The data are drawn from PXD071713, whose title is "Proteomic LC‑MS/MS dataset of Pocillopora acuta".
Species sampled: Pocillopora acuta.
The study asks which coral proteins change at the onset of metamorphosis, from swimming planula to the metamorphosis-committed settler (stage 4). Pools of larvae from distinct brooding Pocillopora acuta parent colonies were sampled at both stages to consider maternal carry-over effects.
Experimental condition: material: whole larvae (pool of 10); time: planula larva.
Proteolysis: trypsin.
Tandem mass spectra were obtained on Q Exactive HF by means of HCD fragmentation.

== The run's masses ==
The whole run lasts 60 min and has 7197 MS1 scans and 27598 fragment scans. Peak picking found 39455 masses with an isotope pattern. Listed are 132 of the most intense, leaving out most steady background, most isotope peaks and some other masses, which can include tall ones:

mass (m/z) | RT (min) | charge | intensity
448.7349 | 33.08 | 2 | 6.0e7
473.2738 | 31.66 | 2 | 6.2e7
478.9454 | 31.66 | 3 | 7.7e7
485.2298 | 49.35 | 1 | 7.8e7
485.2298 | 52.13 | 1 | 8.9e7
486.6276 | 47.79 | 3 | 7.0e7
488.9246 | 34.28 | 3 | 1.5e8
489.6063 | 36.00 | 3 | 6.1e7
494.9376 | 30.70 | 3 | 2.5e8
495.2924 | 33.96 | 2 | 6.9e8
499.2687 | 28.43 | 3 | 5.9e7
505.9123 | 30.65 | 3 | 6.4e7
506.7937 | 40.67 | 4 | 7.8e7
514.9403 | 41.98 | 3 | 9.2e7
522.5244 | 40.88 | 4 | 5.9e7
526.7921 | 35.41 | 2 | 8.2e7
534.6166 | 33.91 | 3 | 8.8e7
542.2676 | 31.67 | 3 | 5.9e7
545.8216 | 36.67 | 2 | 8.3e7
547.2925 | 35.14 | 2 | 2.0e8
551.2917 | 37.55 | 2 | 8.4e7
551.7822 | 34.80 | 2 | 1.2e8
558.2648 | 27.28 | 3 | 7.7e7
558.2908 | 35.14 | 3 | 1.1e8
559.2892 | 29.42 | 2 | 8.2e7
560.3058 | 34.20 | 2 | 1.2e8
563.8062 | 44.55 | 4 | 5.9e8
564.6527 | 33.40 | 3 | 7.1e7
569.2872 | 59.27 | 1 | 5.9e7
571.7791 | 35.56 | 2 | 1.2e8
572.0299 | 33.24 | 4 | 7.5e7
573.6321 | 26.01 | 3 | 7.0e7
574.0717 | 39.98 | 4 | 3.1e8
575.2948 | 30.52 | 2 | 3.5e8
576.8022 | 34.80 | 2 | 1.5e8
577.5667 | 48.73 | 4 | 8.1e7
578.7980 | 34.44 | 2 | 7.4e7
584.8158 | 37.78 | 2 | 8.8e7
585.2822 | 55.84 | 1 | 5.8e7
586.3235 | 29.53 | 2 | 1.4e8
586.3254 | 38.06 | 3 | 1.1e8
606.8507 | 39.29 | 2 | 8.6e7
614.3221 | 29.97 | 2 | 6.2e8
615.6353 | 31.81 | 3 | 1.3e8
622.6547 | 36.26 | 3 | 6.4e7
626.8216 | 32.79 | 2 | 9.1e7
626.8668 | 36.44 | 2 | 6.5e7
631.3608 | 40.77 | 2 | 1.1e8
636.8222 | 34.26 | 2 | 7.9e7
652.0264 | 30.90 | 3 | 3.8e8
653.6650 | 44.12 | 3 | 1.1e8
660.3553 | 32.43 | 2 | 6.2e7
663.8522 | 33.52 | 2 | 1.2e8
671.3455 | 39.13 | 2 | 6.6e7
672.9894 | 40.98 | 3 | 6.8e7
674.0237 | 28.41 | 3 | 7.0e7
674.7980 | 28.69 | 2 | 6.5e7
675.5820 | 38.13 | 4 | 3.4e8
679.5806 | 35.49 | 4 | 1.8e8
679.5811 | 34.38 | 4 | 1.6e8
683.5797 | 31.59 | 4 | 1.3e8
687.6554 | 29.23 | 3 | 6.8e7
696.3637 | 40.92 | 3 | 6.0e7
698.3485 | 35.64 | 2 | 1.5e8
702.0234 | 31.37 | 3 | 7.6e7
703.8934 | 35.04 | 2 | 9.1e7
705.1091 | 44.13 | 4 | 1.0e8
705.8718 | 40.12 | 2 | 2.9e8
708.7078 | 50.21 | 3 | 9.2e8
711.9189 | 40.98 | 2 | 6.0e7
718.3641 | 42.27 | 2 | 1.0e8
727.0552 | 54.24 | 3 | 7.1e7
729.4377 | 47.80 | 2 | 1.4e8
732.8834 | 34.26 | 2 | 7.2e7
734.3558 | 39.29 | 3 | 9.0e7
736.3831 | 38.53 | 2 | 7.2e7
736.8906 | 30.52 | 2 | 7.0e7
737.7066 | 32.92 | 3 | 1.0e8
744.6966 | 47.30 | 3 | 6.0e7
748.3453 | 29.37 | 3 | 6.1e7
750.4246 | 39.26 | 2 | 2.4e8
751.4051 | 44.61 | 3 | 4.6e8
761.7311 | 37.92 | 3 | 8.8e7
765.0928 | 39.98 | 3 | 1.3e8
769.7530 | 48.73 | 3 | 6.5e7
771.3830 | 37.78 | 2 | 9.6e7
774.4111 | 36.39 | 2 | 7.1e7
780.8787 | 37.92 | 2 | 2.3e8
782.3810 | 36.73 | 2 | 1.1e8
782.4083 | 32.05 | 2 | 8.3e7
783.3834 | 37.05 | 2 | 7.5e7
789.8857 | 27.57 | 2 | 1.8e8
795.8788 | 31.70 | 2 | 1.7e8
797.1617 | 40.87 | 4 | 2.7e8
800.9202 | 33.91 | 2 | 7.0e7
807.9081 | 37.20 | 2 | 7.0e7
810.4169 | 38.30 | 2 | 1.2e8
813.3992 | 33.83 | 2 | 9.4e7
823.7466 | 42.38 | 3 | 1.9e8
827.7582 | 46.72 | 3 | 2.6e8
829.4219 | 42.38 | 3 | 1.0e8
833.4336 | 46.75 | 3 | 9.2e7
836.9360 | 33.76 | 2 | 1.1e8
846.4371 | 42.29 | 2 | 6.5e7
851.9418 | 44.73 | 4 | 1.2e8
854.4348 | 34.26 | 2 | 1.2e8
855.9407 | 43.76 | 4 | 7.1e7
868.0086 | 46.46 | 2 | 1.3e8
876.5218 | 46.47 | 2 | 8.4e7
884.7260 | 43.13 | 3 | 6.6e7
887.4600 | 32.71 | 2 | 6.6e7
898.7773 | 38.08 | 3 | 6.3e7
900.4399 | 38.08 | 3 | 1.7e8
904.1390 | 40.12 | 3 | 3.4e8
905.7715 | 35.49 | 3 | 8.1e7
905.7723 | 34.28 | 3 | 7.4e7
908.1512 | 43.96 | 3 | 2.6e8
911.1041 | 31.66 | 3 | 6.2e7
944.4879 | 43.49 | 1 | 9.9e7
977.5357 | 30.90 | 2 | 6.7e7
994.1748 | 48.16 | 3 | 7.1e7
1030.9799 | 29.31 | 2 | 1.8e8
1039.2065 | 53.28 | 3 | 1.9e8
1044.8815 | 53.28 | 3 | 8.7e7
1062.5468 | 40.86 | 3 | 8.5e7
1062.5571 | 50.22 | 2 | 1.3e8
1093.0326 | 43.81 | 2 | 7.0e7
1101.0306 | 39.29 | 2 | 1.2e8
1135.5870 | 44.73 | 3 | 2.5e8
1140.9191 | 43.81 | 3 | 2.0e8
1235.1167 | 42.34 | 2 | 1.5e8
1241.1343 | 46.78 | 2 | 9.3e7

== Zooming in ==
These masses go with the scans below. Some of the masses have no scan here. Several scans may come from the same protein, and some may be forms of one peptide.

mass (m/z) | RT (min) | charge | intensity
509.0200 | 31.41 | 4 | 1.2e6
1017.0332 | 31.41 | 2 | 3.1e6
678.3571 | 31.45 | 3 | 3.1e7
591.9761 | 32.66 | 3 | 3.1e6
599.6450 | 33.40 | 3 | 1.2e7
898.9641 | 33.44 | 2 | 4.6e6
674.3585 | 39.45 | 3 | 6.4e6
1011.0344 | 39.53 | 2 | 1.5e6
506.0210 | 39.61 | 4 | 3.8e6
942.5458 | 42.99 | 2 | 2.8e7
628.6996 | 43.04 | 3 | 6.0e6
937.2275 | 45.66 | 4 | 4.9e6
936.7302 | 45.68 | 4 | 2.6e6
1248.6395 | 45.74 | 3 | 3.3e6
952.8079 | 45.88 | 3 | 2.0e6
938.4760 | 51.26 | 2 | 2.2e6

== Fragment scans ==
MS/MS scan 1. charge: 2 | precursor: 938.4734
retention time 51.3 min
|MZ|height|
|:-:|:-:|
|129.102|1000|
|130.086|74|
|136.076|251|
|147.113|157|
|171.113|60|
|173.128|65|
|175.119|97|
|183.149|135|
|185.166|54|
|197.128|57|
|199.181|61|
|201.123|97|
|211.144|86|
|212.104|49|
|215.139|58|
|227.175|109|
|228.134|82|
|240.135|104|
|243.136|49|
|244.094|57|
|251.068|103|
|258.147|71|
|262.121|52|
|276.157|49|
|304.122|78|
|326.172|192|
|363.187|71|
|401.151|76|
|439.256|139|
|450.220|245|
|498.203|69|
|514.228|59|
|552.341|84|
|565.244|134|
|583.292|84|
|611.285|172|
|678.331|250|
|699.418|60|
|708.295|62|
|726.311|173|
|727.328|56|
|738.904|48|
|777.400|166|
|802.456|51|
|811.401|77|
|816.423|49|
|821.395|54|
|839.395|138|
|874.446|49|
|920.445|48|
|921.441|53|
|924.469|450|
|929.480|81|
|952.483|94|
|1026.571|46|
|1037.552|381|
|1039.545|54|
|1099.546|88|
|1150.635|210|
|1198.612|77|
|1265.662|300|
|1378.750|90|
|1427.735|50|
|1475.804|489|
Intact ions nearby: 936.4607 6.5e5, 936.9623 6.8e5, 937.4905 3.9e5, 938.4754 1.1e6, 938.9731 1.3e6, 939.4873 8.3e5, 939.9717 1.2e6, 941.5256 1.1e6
Peptide call: C(pyrocam)EKPLDIIFVLDSSEK
Est. probability: 75%
Protein: Uncharacterized protein (PMEA_00030605, A0AAU9XTS5, Pocillopora meandrina), if the peptide is right
Assigned peaks: 129.102 y1-H2O+ | 130.086 y1-NH3+ | 147.113 y1+ | 183.149 int(PL-CO) | 199.181 int(II-CO) | 211.144 int(PL) | 227.175 int(II) | 258.147 y2-H2O+ | 276.157 y2+ | 326.172 int(PLD) | 363.187 y3+ | 401.151 b3+ | 439.256 int(PLDI) | 450.220 y4+ | 498.203 b4+ | 552.341 int(PLDII) | 565.244 y5+ | 583.292 a5+ | 611.285 b5+ | 678.331 y6+ | 708.295 b6-H2O+ | 726.311 b6+ | 777.400 y7+ | 802.456 y14++ | 811.401 a7+ | 821.395 b7-H2O+ | 839.395 b7+ | 924.469 y8+ | 929.480 precursor-H2O++ | 952.483 b8+ | 1037.552 y9+ | 1099.546 b9+ | 1150.635 y10+ | 1198.612 b10+ | 1265.662 y11+ | 1378.750 y12+ | 1475.804 y13+

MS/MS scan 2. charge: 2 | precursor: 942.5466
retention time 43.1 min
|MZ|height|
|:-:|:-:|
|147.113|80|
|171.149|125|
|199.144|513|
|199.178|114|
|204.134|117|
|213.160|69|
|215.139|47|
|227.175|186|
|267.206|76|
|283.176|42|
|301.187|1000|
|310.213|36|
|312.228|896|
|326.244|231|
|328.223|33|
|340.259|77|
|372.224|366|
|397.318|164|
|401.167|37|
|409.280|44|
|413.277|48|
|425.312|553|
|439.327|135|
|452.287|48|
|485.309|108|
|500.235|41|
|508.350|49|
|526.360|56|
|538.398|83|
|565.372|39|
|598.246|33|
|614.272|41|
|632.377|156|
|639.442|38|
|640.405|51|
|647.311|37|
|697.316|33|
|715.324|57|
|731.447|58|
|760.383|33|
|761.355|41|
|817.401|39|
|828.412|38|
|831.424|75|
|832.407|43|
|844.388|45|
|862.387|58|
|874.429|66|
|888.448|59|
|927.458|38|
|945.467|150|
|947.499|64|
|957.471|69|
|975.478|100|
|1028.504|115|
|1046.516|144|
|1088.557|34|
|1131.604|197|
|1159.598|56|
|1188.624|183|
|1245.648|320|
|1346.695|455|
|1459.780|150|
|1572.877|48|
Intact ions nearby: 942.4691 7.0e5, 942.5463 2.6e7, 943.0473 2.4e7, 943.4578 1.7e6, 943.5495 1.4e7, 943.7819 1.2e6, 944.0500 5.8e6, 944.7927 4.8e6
Peptide call: VVILITGGPSSEVFLAPGK
Est. probability: 99%
Protein: Uncharacterized protein (PMEA_00030605, A0AAU9XTS5, Pocillopora meandrina)
Assigned peaks: 147.113 y1+ | 171.149 a2+ | 199.144 b2+ | 199.178 int(IL-CO) | 204.134 y2+ | 213.160 int(VI) | 215.139 int(IT) | 227.175 int(IL) | 283.176 y3-H2O+ | 301.187 y3+ | 310.213 int(LIT-H2O) | 312.228 b3+ | 326.244 int(VIL) | 328.223 int(LIT) | 340.259 int(ILI) | 372.224 y4+ | 397.318 a4+ | 401.167 int(PSSE) | 425.312 b4+ | 439.327 int(VILI) | 485.309 y5+ | 500.235 int(PSSEV) | 538.398 b5+ | 632.377 y6+ | 639.442 b6+ | 731.447 y7+ | 1131.604 y11+ | 1188.624 y12+ | 1245.648 y13+ | 1346.695 y14+ | 1459.780 y15+ | 1572.877 y16+

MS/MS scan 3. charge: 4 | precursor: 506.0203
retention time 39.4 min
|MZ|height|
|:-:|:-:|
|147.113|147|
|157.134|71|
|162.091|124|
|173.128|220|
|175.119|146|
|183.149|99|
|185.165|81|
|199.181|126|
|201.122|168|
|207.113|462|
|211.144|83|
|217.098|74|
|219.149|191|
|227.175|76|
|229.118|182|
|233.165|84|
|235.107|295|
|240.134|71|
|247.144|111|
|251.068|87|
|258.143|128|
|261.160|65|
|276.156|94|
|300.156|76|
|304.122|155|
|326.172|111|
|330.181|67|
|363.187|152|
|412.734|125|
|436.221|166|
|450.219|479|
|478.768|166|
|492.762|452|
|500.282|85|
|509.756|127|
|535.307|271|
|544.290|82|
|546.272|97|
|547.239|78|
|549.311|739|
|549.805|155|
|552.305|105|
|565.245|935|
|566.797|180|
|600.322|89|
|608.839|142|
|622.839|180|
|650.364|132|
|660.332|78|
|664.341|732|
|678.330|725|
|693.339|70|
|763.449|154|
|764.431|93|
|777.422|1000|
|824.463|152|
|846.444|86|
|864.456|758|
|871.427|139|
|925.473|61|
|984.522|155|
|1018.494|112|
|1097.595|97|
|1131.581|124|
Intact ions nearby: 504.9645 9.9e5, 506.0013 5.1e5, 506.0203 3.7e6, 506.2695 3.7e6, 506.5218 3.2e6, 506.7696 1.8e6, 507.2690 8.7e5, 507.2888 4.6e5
Peptide call: KC(cam)EKPLDIIFVLDSSEK
Est. probability: 99%
Protein: Uncharacterized protein (PMEA_00030605, A0AAU9XTS5, Pocillopora meandrina)
Assigned peaks: 147.113 y1+ | 183.149 int(PL-CO) | 199.181 int(II-CO) | 201.122 int(LD-CO) | 211.144 int(PL) | 217.098 y4-NH3++ | 219.149 int(FV-CO) | 227.175 int(II) | 229.118 int(LD) | 233.165 int(IF-CO) | 247.144 int(FV) | 258.143 y2-H2O+ | 261.160 int(IF) | 276.156 y2+ | 326.172 int(PLD) | 363.187 y3+ | 436.221 b7++ | 450.219 y4+ | 492.762 b8++ | 535.307 y14+++ | 546.272 b4+ | 547.239 y5-H2O+ | 549.311 b9++ | 565.245 y5+ | 622.839 b10++ | 678.330 y6+ | 777.422 b13-H2O++ | 864.456 b15-H2O++ | 871.427 b7+ | 984.522 b8+ | 1097.595 b9+

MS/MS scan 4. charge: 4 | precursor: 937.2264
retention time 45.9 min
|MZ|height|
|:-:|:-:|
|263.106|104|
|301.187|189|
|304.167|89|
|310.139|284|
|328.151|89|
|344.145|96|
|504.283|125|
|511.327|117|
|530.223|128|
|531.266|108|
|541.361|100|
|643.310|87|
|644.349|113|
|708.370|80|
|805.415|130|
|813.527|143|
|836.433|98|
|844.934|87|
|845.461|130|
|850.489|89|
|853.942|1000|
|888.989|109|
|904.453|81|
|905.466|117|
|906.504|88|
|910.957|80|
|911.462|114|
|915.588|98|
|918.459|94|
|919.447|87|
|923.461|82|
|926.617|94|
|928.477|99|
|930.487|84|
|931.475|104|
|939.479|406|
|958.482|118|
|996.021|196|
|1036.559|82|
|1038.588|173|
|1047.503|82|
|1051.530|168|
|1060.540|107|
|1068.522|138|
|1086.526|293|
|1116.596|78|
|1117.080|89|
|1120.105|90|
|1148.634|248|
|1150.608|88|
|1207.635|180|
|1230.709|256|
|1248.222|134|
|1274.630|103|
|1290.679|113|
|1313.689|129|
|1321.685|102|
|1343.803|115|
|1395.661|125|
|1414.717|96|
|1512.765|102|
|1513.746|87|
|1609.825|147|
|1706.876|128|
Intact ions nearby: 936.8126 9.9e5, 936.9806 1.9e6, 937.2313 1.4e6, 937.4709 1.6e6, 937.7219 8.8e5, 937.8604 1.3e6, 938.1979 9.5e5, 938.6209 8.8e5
Peptide call: FGVIQYQSYPETVIQ(deam)LGNPPFTDDKQLQATFAK at M+1
Est. probability: 50%
Alternative assignments: FGVIQYQSYPETVIQLGNPPFTDDKQLQATFAK at M+2 [40%]
Protein: Uncharacterized protein (PMEA_00030605, A0AAU9XTS5, Pocillopora meandrina)
Assigned peaks, assuming the first: 304.167 b3+ | 310.139 int(PET-H2O) | 328.151 int(PET) | 504.283 int(VIQY) | 708.370 b6+ | 805.415 y14++ | 836.433 b7+ | 844.934 y15-H2O++ | 853.942 y15++ | 905.466 b8-H2O+ | 906.504 y8+ | 910.957 y16++ | 911.462 y16++ iso1 | 923.461 b8+ | 939.479 y17++ | 996.021 y18++ | 1051.530 y19-H2O++ | 1060.540 y19++ | 1068.522 b9-H2O+ | 1086.526 b9+ | 1117.080 y20++ | 1321.685 y24-NH3++ | 1395.661 b12-H2O+ | 1609.825 y14+ | 1706.876 y15+

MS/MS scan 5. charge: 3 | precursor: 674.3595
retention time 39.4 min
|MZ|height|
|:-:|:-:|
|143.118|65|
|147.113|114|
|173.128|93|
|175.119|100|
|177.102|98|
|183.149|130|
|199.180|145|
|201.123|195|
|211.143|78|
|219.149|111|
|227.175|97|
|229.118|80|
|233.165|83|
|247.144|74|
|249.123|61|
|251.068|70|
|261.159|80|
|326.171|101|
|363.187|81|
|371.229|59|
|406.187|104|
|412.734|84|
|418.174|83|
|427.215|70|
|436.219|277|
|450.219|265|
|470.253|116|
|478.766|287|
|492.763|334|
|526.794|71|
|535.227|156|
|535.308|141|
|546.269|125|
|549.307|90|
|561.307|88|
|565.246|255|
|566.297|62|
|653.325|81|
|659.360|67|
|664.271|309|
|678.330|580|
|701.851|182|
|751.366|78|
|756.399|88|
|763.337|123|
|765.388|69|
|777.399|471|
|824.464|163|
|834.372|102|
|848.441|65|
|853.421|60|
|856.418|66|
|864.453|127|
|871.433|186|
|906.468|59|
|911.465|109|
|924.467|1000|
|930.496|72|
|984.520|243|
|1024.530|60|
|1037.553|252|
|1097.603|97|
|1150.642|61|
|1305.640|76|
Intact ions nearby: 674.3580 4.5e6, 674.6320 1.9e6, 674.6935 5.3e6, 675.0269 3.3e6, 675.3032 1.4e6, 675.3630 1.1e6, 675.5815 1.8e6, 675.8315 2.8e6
The same neutral mass as scan 3, at another charge and at about the same time. Shared peaks include that scan's b8++, b9+, b9++, y1+, y3+, y4+, y5+ and y6+.
Peptide call: KC(cam)EKPLDIIFVLDSSEK
Est. probability: 99%
Protein: Uncharacterized protein (PMEA_00030605, A0AAU9XTS5, Pocillopora meandrina)
Assigned peaks: 147.113 y1+ | 183.149 int(PL-CO) | 199.180 int(II-CO) | 201.123 int(LD-CO) | 211.143 int(PL) | 219.149 int(FV-CO) | 227.175 int(II) | 229.118 int(LD) | 233.165 int(IF-CO) | 247.144 int(FV) | 261.159 int(IF) | 326.171 int(PLD) | 363.187 y3+ | 418.174 b3+ | 427.215 b7-H2O++ | 436.219 b7++ | 450.219 y4+ | 492.763 b8++ | 546.269 b4+ | 549.307 b9++ | 565.246 y5+ | 678.330 y6+ | 777.399 y7+ | 853.421 b7-H2O+ | 864.453 b15-H2O++ | 871.433 b7+ | 924.467 y8+ | 984.520 b8+ | 1037.553 y9+ | 1097.603 b9+ | 1150.642 y10+

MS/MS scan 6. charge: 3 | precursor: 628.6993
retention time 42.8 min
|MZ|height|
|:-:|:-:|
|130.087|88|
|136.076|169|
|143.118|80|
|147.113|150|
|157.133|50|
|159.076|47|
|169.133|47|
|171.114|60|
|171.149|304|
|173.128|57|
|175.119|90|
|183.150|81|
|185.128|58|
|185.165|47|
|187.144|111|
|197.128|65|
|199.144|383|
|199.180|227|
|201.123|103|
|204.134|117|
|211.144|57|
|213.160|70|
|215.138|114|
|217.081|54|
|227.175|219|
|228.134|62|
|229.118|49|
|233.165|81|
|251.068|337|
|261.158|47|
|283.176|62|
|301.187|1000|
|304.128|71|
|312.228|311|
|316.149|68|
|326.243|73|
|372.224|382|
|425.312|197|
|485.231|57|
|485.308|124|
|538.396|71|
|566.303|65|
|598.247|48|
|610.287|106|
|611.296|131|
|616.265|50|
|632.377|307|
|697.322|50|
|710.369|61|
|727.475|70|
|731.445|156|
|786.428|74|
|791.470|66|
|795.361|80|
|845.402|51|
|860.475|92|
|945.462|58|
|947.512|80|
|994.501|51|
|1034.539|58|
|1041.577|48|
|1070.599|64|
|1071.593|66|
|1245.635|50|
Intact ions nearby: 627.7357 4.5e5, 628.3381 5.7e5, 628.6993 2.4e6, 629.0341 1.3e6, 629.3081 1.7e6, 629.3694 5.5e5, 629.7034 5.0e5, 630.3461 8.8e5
Same neutral mass as scan 2, in a different charge state and at about the same time. The peaks in common include scan 2's y1+, y2+, y3+, y4+, y5+, y6+, y7+ and y13+.
Peptide call: VVILITGGPSSEVFLAPGK
Est. probability: 99%
Protein: Uncharacterized protein (PMEA_00030605, A0AAU9XTS5, Pocillopora meandrina)
Assigned peaks: 130.087 y1-NH3+ | 147.113 y1+ | 157.133 int(LA-CO) | 159.076 int(TG) | 171.149 a2+ | 185.128 int(LA) | 185.165 int(VI-CO) | 187.144 int(IT-CO) | 197.128 int(IT-H2O) | 199.144 b2+ | 199.180 int(IL-CO) | 201.123 int(EV-CO) | 204.134 y2+ | 213.160 int(VI) | 215.138 int(IT) | 217.081 int(SE) | 227.175 int(IL) | 229.118 int(EV) | 233.165 int(FL-CO) | 261.158 int(FL) | 283.176 y3-H2O+ | 301.187 y3+ | 312.228 b3+ | 316.149 int(SEV) | 326.243 int(VIL) | 372.224 y4+ | 425.312 b4+ | 485.308 y5+ | 538.396 b5+ | 566.303 y11++ | 632.377 y6+ | 731.445 y7+ | 947.512 y9+ | 1245.635 y13+

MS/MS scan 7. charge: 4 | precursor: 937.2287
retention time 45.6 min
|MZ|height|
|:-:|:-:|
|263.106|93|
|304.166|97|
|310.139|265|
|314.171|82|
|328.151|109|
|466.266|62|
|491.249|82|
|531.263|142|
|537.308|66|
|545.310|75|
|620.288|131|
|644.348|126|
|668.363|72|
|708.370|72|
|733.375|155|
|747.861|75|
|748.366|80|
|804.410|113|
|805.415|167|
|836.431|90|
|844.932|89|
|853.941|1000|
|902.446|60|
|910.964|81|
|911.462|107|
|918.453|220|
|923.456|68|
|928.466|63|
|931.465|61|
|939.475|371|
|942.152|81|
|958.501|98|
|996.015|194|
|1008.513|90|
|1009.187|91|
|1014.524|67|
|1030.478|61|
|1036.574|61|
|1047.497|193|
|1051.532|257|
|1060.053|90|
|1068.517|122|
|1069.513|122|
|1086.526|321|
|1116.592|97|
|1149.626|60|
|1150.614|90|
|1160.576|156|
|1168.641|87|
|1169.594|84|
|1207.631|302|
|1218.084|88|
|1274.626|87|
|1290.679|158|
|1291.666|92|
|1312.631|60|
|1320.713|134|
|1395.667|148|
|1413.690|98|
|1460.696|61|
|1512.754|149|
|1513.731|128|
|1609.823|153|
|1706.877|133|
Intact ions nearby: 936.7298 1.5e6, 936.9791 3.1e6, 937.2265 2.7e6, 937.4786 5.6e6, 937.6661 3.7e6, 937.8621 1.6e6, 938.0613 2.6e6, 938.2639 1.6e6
Peptide call: FGVIQYQSYPETVIQLGNPPFTDDKQLQATFAK at M+2
Est. probability: 99%
Protein: Uncharacterized protein (PMEA_00030605, A0AAU9XTS5, Pocillopora meandrina)
Assigned peaks: 304.166 b3+ | 310.139 int(PET-H2O) | 328.151 int(PET) | 466.266 y4+ | 537.308 y5+ | 545.310 b5+ | 668.363 int(PETVIQ) | 708.370 b6+ | 805.415 y14++ | 836.431 b7+ | 844.932 y15-H2O++ | 853.941 y15++ | 902.446 y16-NH3++ | 910.964 y16++ | 911.462 y16++ iso1 | 923.456 b8+ | 939.475 y17++ | 996.015 y18++ | 1051.532 y19-NH3++ | 1060.053 y19++ | 1068.517 b9-H2O+ | 1069.513 b9-H2O+ iso1 | 1086.526 b9+ | 1116.592 y20++ | 1149.626 y10+ | 1207.631 y22-H2O++ | 1312.631 b11+ | 1395.667 b12-H2O+ | 1609.823 y14+ | 1706.877 y15+

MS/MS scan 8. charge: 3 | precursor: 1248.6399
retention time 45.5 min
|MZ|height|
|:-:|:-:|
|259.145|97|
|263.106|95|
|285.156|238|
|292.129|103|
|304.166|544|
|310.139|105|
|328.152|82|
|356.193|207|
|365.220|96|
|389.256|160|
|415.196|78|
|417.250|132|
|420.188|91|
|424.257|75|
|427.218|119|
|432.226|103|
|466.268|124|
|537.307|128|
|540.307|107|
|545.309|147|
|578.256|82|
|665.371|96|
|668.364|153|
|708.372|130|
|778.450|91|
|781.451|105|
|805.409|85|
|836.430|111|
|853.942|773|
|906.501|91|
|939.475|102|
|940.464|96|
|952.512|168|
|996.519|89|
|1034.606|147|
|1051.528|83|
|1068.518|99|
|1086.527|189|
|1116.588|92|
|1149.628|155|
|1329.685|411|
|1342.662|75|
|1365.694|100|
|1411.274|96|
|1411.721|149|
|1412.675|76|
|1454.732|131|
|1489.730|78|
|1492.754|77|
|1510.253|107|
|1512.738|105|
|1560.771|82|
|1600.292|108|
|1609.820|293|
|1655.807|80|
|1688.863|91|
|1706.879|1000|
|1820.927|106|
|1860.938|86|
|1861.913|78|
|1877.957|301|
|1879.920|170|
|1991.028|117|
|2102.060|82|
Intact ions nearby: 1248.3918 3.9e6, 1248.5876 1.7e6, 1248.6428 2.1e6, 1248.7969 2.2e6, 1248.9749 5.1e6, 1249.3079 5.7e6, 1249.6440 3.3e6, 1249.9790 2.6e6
Peptide call: FGVIQYQSYPETVIQLGNPPFTDDKQLQATFAK
Est. probability: 99%
Protein: Uncharacterized protein (PMEA_00030605, A0AAU9XTS5, Pocillopora meandrina)
Assigned peaks: 285.156 int(LGN) | 292.129 int(QY) | 304.166 b3+ | 310.139 int(PET-H2O) | 328.152 int(PET) | 365.220 y3+ | 389.256 a4+ | 417.250 b4+ | 420.188 int(QYQ) | 427.218 int(PETV) | 466.268 y4+ | 537.307 y5+ | 540.307 int(PETVI) | 545.309 b5+ | 665.371 y6+ | 668.364 int(PETVIQ) | 708.372 b6+ | 778.450 y7+ | 805.409 y14++ | 836.430 b7+ | 853.942 y15++ | 906.501 y8+ | 939.475 y17++ | 1034.606 y9+ | 1051.528 y19-NH3++ | 1068.518 b9-H2O+ | 1086.527 b9+ | 1116.588 y20++ | 1149.628 y10+ | 1329.685 y24++ | 1365.694 y12+ | 1454.732 y26++ | 1510.253 y27-NH3++ | 1512.738 b13+ | 1600.292 y28++ | 1609.820 y14+ | 1655.807 y29-NH3++ | 1688.863 y15-H2O+ | 1706.879 y15+ | 1820.927 y16+ | 1860.938 y17-NH3+ | 1877.957 y17+ | 1991.028 y18+ | 2102.060 y19-NH3+

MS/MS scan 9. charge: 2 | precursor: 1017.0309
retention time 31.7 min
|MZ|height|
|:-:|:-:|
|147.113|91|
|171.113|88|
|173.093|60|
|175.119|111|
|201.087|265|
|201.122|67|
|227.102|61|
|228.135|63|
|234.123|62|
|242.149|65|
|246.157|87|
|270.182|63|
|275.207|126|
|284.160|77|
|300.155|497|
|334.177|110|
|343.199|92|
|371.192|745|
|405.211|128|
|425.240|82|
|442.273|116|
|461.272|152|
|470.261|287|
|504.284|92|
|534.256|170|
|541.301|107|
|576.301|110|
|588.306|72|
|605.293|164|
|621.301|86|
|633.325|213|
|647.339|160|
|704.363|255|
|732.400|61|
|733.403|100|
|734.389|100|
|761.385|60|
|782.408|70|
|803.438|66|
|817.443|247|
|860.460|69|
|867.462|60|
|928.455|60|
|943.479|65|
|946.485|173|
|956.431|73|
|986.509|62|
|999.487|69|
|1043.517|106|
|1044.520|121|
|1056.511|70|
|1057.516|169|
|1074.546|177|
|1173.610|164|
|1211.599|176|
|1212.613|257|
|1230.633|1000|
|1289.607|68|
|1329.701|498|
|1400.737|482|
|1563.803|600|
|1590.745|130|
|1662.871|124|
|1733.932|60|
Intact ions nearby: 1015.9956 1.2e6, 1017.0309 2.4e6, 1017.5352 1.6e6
Peptide call: AEVAVYAVGVQEGLADADKK
Est. probability: 99%
Protein: Uncharacterized protein (PMEA_00030605, A0AAU9XTS5, Pocillopora meandrina)
Assigned peaks: 147.113 y1+ | 171.113 int(VA) | 173.093 a2+ | 201.087 b2+ | 228.135 int(VQ) | 242.149 int(GLA) | 270.182 int(VAV) | 275.207 y2+ | 300.155 b3+ | 334.177 int(AVY) | 343.199 a4+ | 371.192 b4+ | 405.211 int(AVYA) | 461.272 y4+ | 470.261 b5+ | 576.301 y5+ | 633.325 b6+ | 647.339 y6+ | 704.363 b7+ | 782.408 y15++ | 803.438 b8+ | 817.443 y8+ | 860.460 b9+ | 867.462 y17++ | 946.485 y9+ | 1057.516 y10-NH3+ | 1074.546 y10+ | 1173.610 y11+ | 1212.613 y12-H2O+ | 1230.633 y12+ | 1329.701 y13+ | 1400.737 y14+ | 1563.803 y15+ | 1662.871 y16+

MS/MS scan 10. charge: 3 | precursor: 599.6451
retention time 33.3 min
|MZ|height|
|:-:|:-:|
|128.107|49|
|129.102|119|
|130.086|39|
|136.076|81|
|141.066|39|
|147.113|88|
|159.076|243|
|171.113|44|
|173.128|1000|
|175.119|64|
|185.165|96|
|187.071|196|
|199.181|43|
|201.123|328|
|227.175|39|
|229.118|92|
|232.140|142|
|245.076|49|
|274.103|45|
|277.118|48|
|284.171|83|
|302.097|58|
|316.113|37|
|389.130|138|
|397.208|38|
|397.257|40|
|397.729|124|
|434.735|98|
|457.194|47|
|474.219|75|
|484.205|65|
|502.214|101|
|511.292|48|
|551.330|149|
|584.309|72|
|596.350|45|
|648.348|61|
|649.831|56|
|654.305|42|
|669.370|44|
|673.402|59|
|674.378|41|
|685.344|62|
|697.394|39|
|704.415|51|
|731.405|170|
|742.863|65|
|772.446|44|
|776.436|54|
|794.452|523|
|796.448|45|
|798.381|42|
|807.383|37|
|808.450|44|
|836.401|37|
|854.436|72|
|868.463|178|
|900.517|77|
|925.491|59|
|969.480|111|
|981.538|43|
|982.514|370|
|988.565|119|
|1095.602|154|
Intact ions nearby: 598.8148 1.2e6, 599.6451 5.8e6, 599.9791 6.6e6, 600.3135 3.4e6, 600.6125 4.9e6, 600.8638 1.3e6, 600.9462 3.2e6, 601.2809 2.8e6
Peptide call: SISGEDLLGMPTAQLHK
Est. probability: 99%
Protein: Uncharacterized protein (PMEA_00030605, A0AAU9XTS5, Pocillopora meandrina)
Assigned peaks: 129.102 y1-H2O+ | 130.086 y1-NH3+ | 147.113 y1+ | 159.076 int(GE-CO) | 171.113 int(LG) | 173.128 a2+ | 187.071 int(GE) | 199.181 int(LL-CO) | 201.123 b2+ | 227.175 int(LL) | 229.118 int(DL) | 245.076 int(ED) | 274.103 int(SGE) | 284.171 y2+ | 302.097 int(GED) | 389.130 int(SGED) | 397.257 y3+ | 397.729 y7++ | 474.219 b5+ | 596.350 y5+ | 648.348 int(PTAQLH) | 697.394 y6+ | 776.436 y7-H2O+ | 794.452 y7+ | 925.491 y8+ | 982.514 y9+ | 1095.602 y10+

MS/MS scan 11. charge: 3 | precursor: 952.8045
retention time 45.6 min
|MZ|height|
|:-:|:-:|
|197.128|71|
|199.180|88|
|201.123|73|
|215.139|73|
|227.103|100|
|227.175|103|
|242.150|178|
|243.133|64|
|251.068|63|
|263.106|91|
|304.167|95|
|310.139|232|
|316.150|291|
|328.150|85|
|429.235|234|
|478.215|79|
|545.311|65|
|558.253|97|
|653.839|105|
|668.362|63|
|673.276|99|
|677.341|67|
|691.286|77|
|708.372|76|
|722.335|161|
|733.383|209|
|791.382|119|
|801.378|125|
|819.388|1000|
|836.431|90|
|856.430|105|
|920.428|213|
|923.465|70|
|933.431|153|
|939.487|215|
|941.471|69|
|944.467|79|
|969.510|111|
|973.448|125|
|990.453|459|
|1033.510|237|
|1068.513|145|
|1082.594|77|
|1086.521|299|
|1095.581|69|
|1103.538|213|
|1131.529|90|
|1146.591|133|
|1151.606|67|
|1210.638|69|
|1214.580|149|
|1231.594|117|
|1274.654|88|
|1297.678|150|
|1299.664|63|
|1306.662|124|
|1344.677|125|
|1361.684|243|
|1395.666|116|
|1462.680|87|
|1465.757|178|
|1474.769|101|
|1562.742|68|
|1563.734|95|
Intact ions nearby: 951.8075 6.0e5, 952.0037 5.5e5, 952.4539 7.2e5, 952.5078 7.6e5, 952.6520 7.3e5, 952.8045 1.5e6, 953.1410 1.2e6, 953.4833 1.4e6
Relative to scan 8, this peptide measures about 887.51 Da lighter. Recurring here: that scan's b3+, b5+, b6+, b7+ and b9+. Shifted by that mass: scan 8's y15+ to 819.388 (y7+ here), y16+ to 933.431 (y8+ here), y17+ to 990.453 (y9+ here), y18+ to 1103.538 (y10+ here).
Peptide call: FGVIQYQSYPETVIQLGNPPFTDDK
Est. probability: 99%
Protein: Uncharacterized protein (PMEA_00030605, A0AAU9XTS5, Pocillopora meandrina)
Assigned peaks: 304.167 b3+ | 310.139 int(PET-H2O) | 328.150 int(PET) | 478.215 y4+ | 545.311 b5+ | 558.253 int(PPFTD) | 668.362 int(PETVIQ) | 708.372 b6+ | 722.335 y6+ | 801.378 y7-H2O+ | 819.388 y7+ | 836.431 b7+ | 923.465 b8+ | 933.431 y8+ | 990.453 y9+ | 1068.513 b9-H2O+ | 1086.521 b9+ | 1103.538 y10+ | 1214.580 y11-NH3+ | 1231.594 y11+ | 1344.677 y12+ | 1395.666 b12-H2O+

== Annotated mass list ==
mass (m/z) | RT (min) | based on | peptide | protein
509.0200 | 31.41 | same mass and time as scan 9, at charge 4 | AEVAVYAVGVQEGLADADKK | Uncharacterized protein (A0AAU9XTS5)
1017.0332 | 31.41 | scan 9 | AEVAVYAVGVQEGLADADKK | Uncharacterized protein (A0AAU9XTS5)
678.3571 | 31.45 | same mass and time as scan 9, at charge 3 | AEVAVYAVGVQEGLADADKK | Uncharacterized protein (A0AAU9XTS5)
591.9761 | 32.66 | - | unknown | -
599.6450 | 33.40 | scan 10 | SISGEDLLGMPTAQLHK | Uncharacterized protein (A0AAU9XTS5)
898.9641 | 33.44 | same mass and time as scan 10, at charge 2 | SISGEDLLGMPTAQLHK | Uncharacterized protein (A0AAU9XTS5)
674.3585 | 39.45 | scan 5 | KC(cam)EKPLDIIFVLDSSEK | Uncharacterized protein (A0AAU9XTS5)
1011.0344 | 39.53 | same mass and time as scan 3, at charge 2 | KC(cam)EKPLDIIFVLDSSEK | Uncharacterized protein (A0AAU9XTS5)
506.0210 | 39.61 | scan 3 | KC(cam)EKPLDIIFVLDSSEK | Uncharacterized protein (A0AAU9XTS5)
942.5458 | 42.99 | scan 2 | VVILITGGPSSEVFLAPGK | Uncharacterized protein (A0AAU9XTS5)
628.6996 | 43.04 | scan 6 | VVILITGGPSSEVFLAPGK | Uncharacterized protein (A0AAU9XTS5)
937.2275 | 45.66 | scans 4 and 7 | FGVIQYQSYPETVIQLGNPPFTDDKQLQATFAK at M+2 | Uncharacterized protein (A0AAU9XTS5)
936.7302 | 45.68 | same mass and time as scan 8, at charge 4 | FGVIQYQSYPETVIQLGNPPFTDDKQLQATFAK | Uncharacterized protein (A0AAU9XTS5)
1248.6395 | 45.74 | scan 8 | FGVIQYQSYPETVIQLGNPPFTDDKQLQATFAK | Uncharacterized protein (A0AAU9XTS5)
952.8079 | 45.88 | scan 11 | FGVIQYQSYPETVIQLGNPPFTDDK | Uncharacterized protein (A0AAU9XTS5)
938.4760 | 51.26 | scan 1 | C(pyrocam)EKPLDIIFVLDSSEK (uncertain) | Uncharacterized protein (A0AAU9XTS5), if the peptide is right

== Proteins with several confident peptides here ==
- Scans 2, 3, 4, 5, 6, 7, 8, 9, 10 and 11: 6 peptides of Uncharacterized protein (PMEA_00030605, A0AAU9XTS5, Pocillopora meandrina). These scans cover residues 303-319, 346-378 and 410-465 of its 880 residues. Scan 1 may belong here too.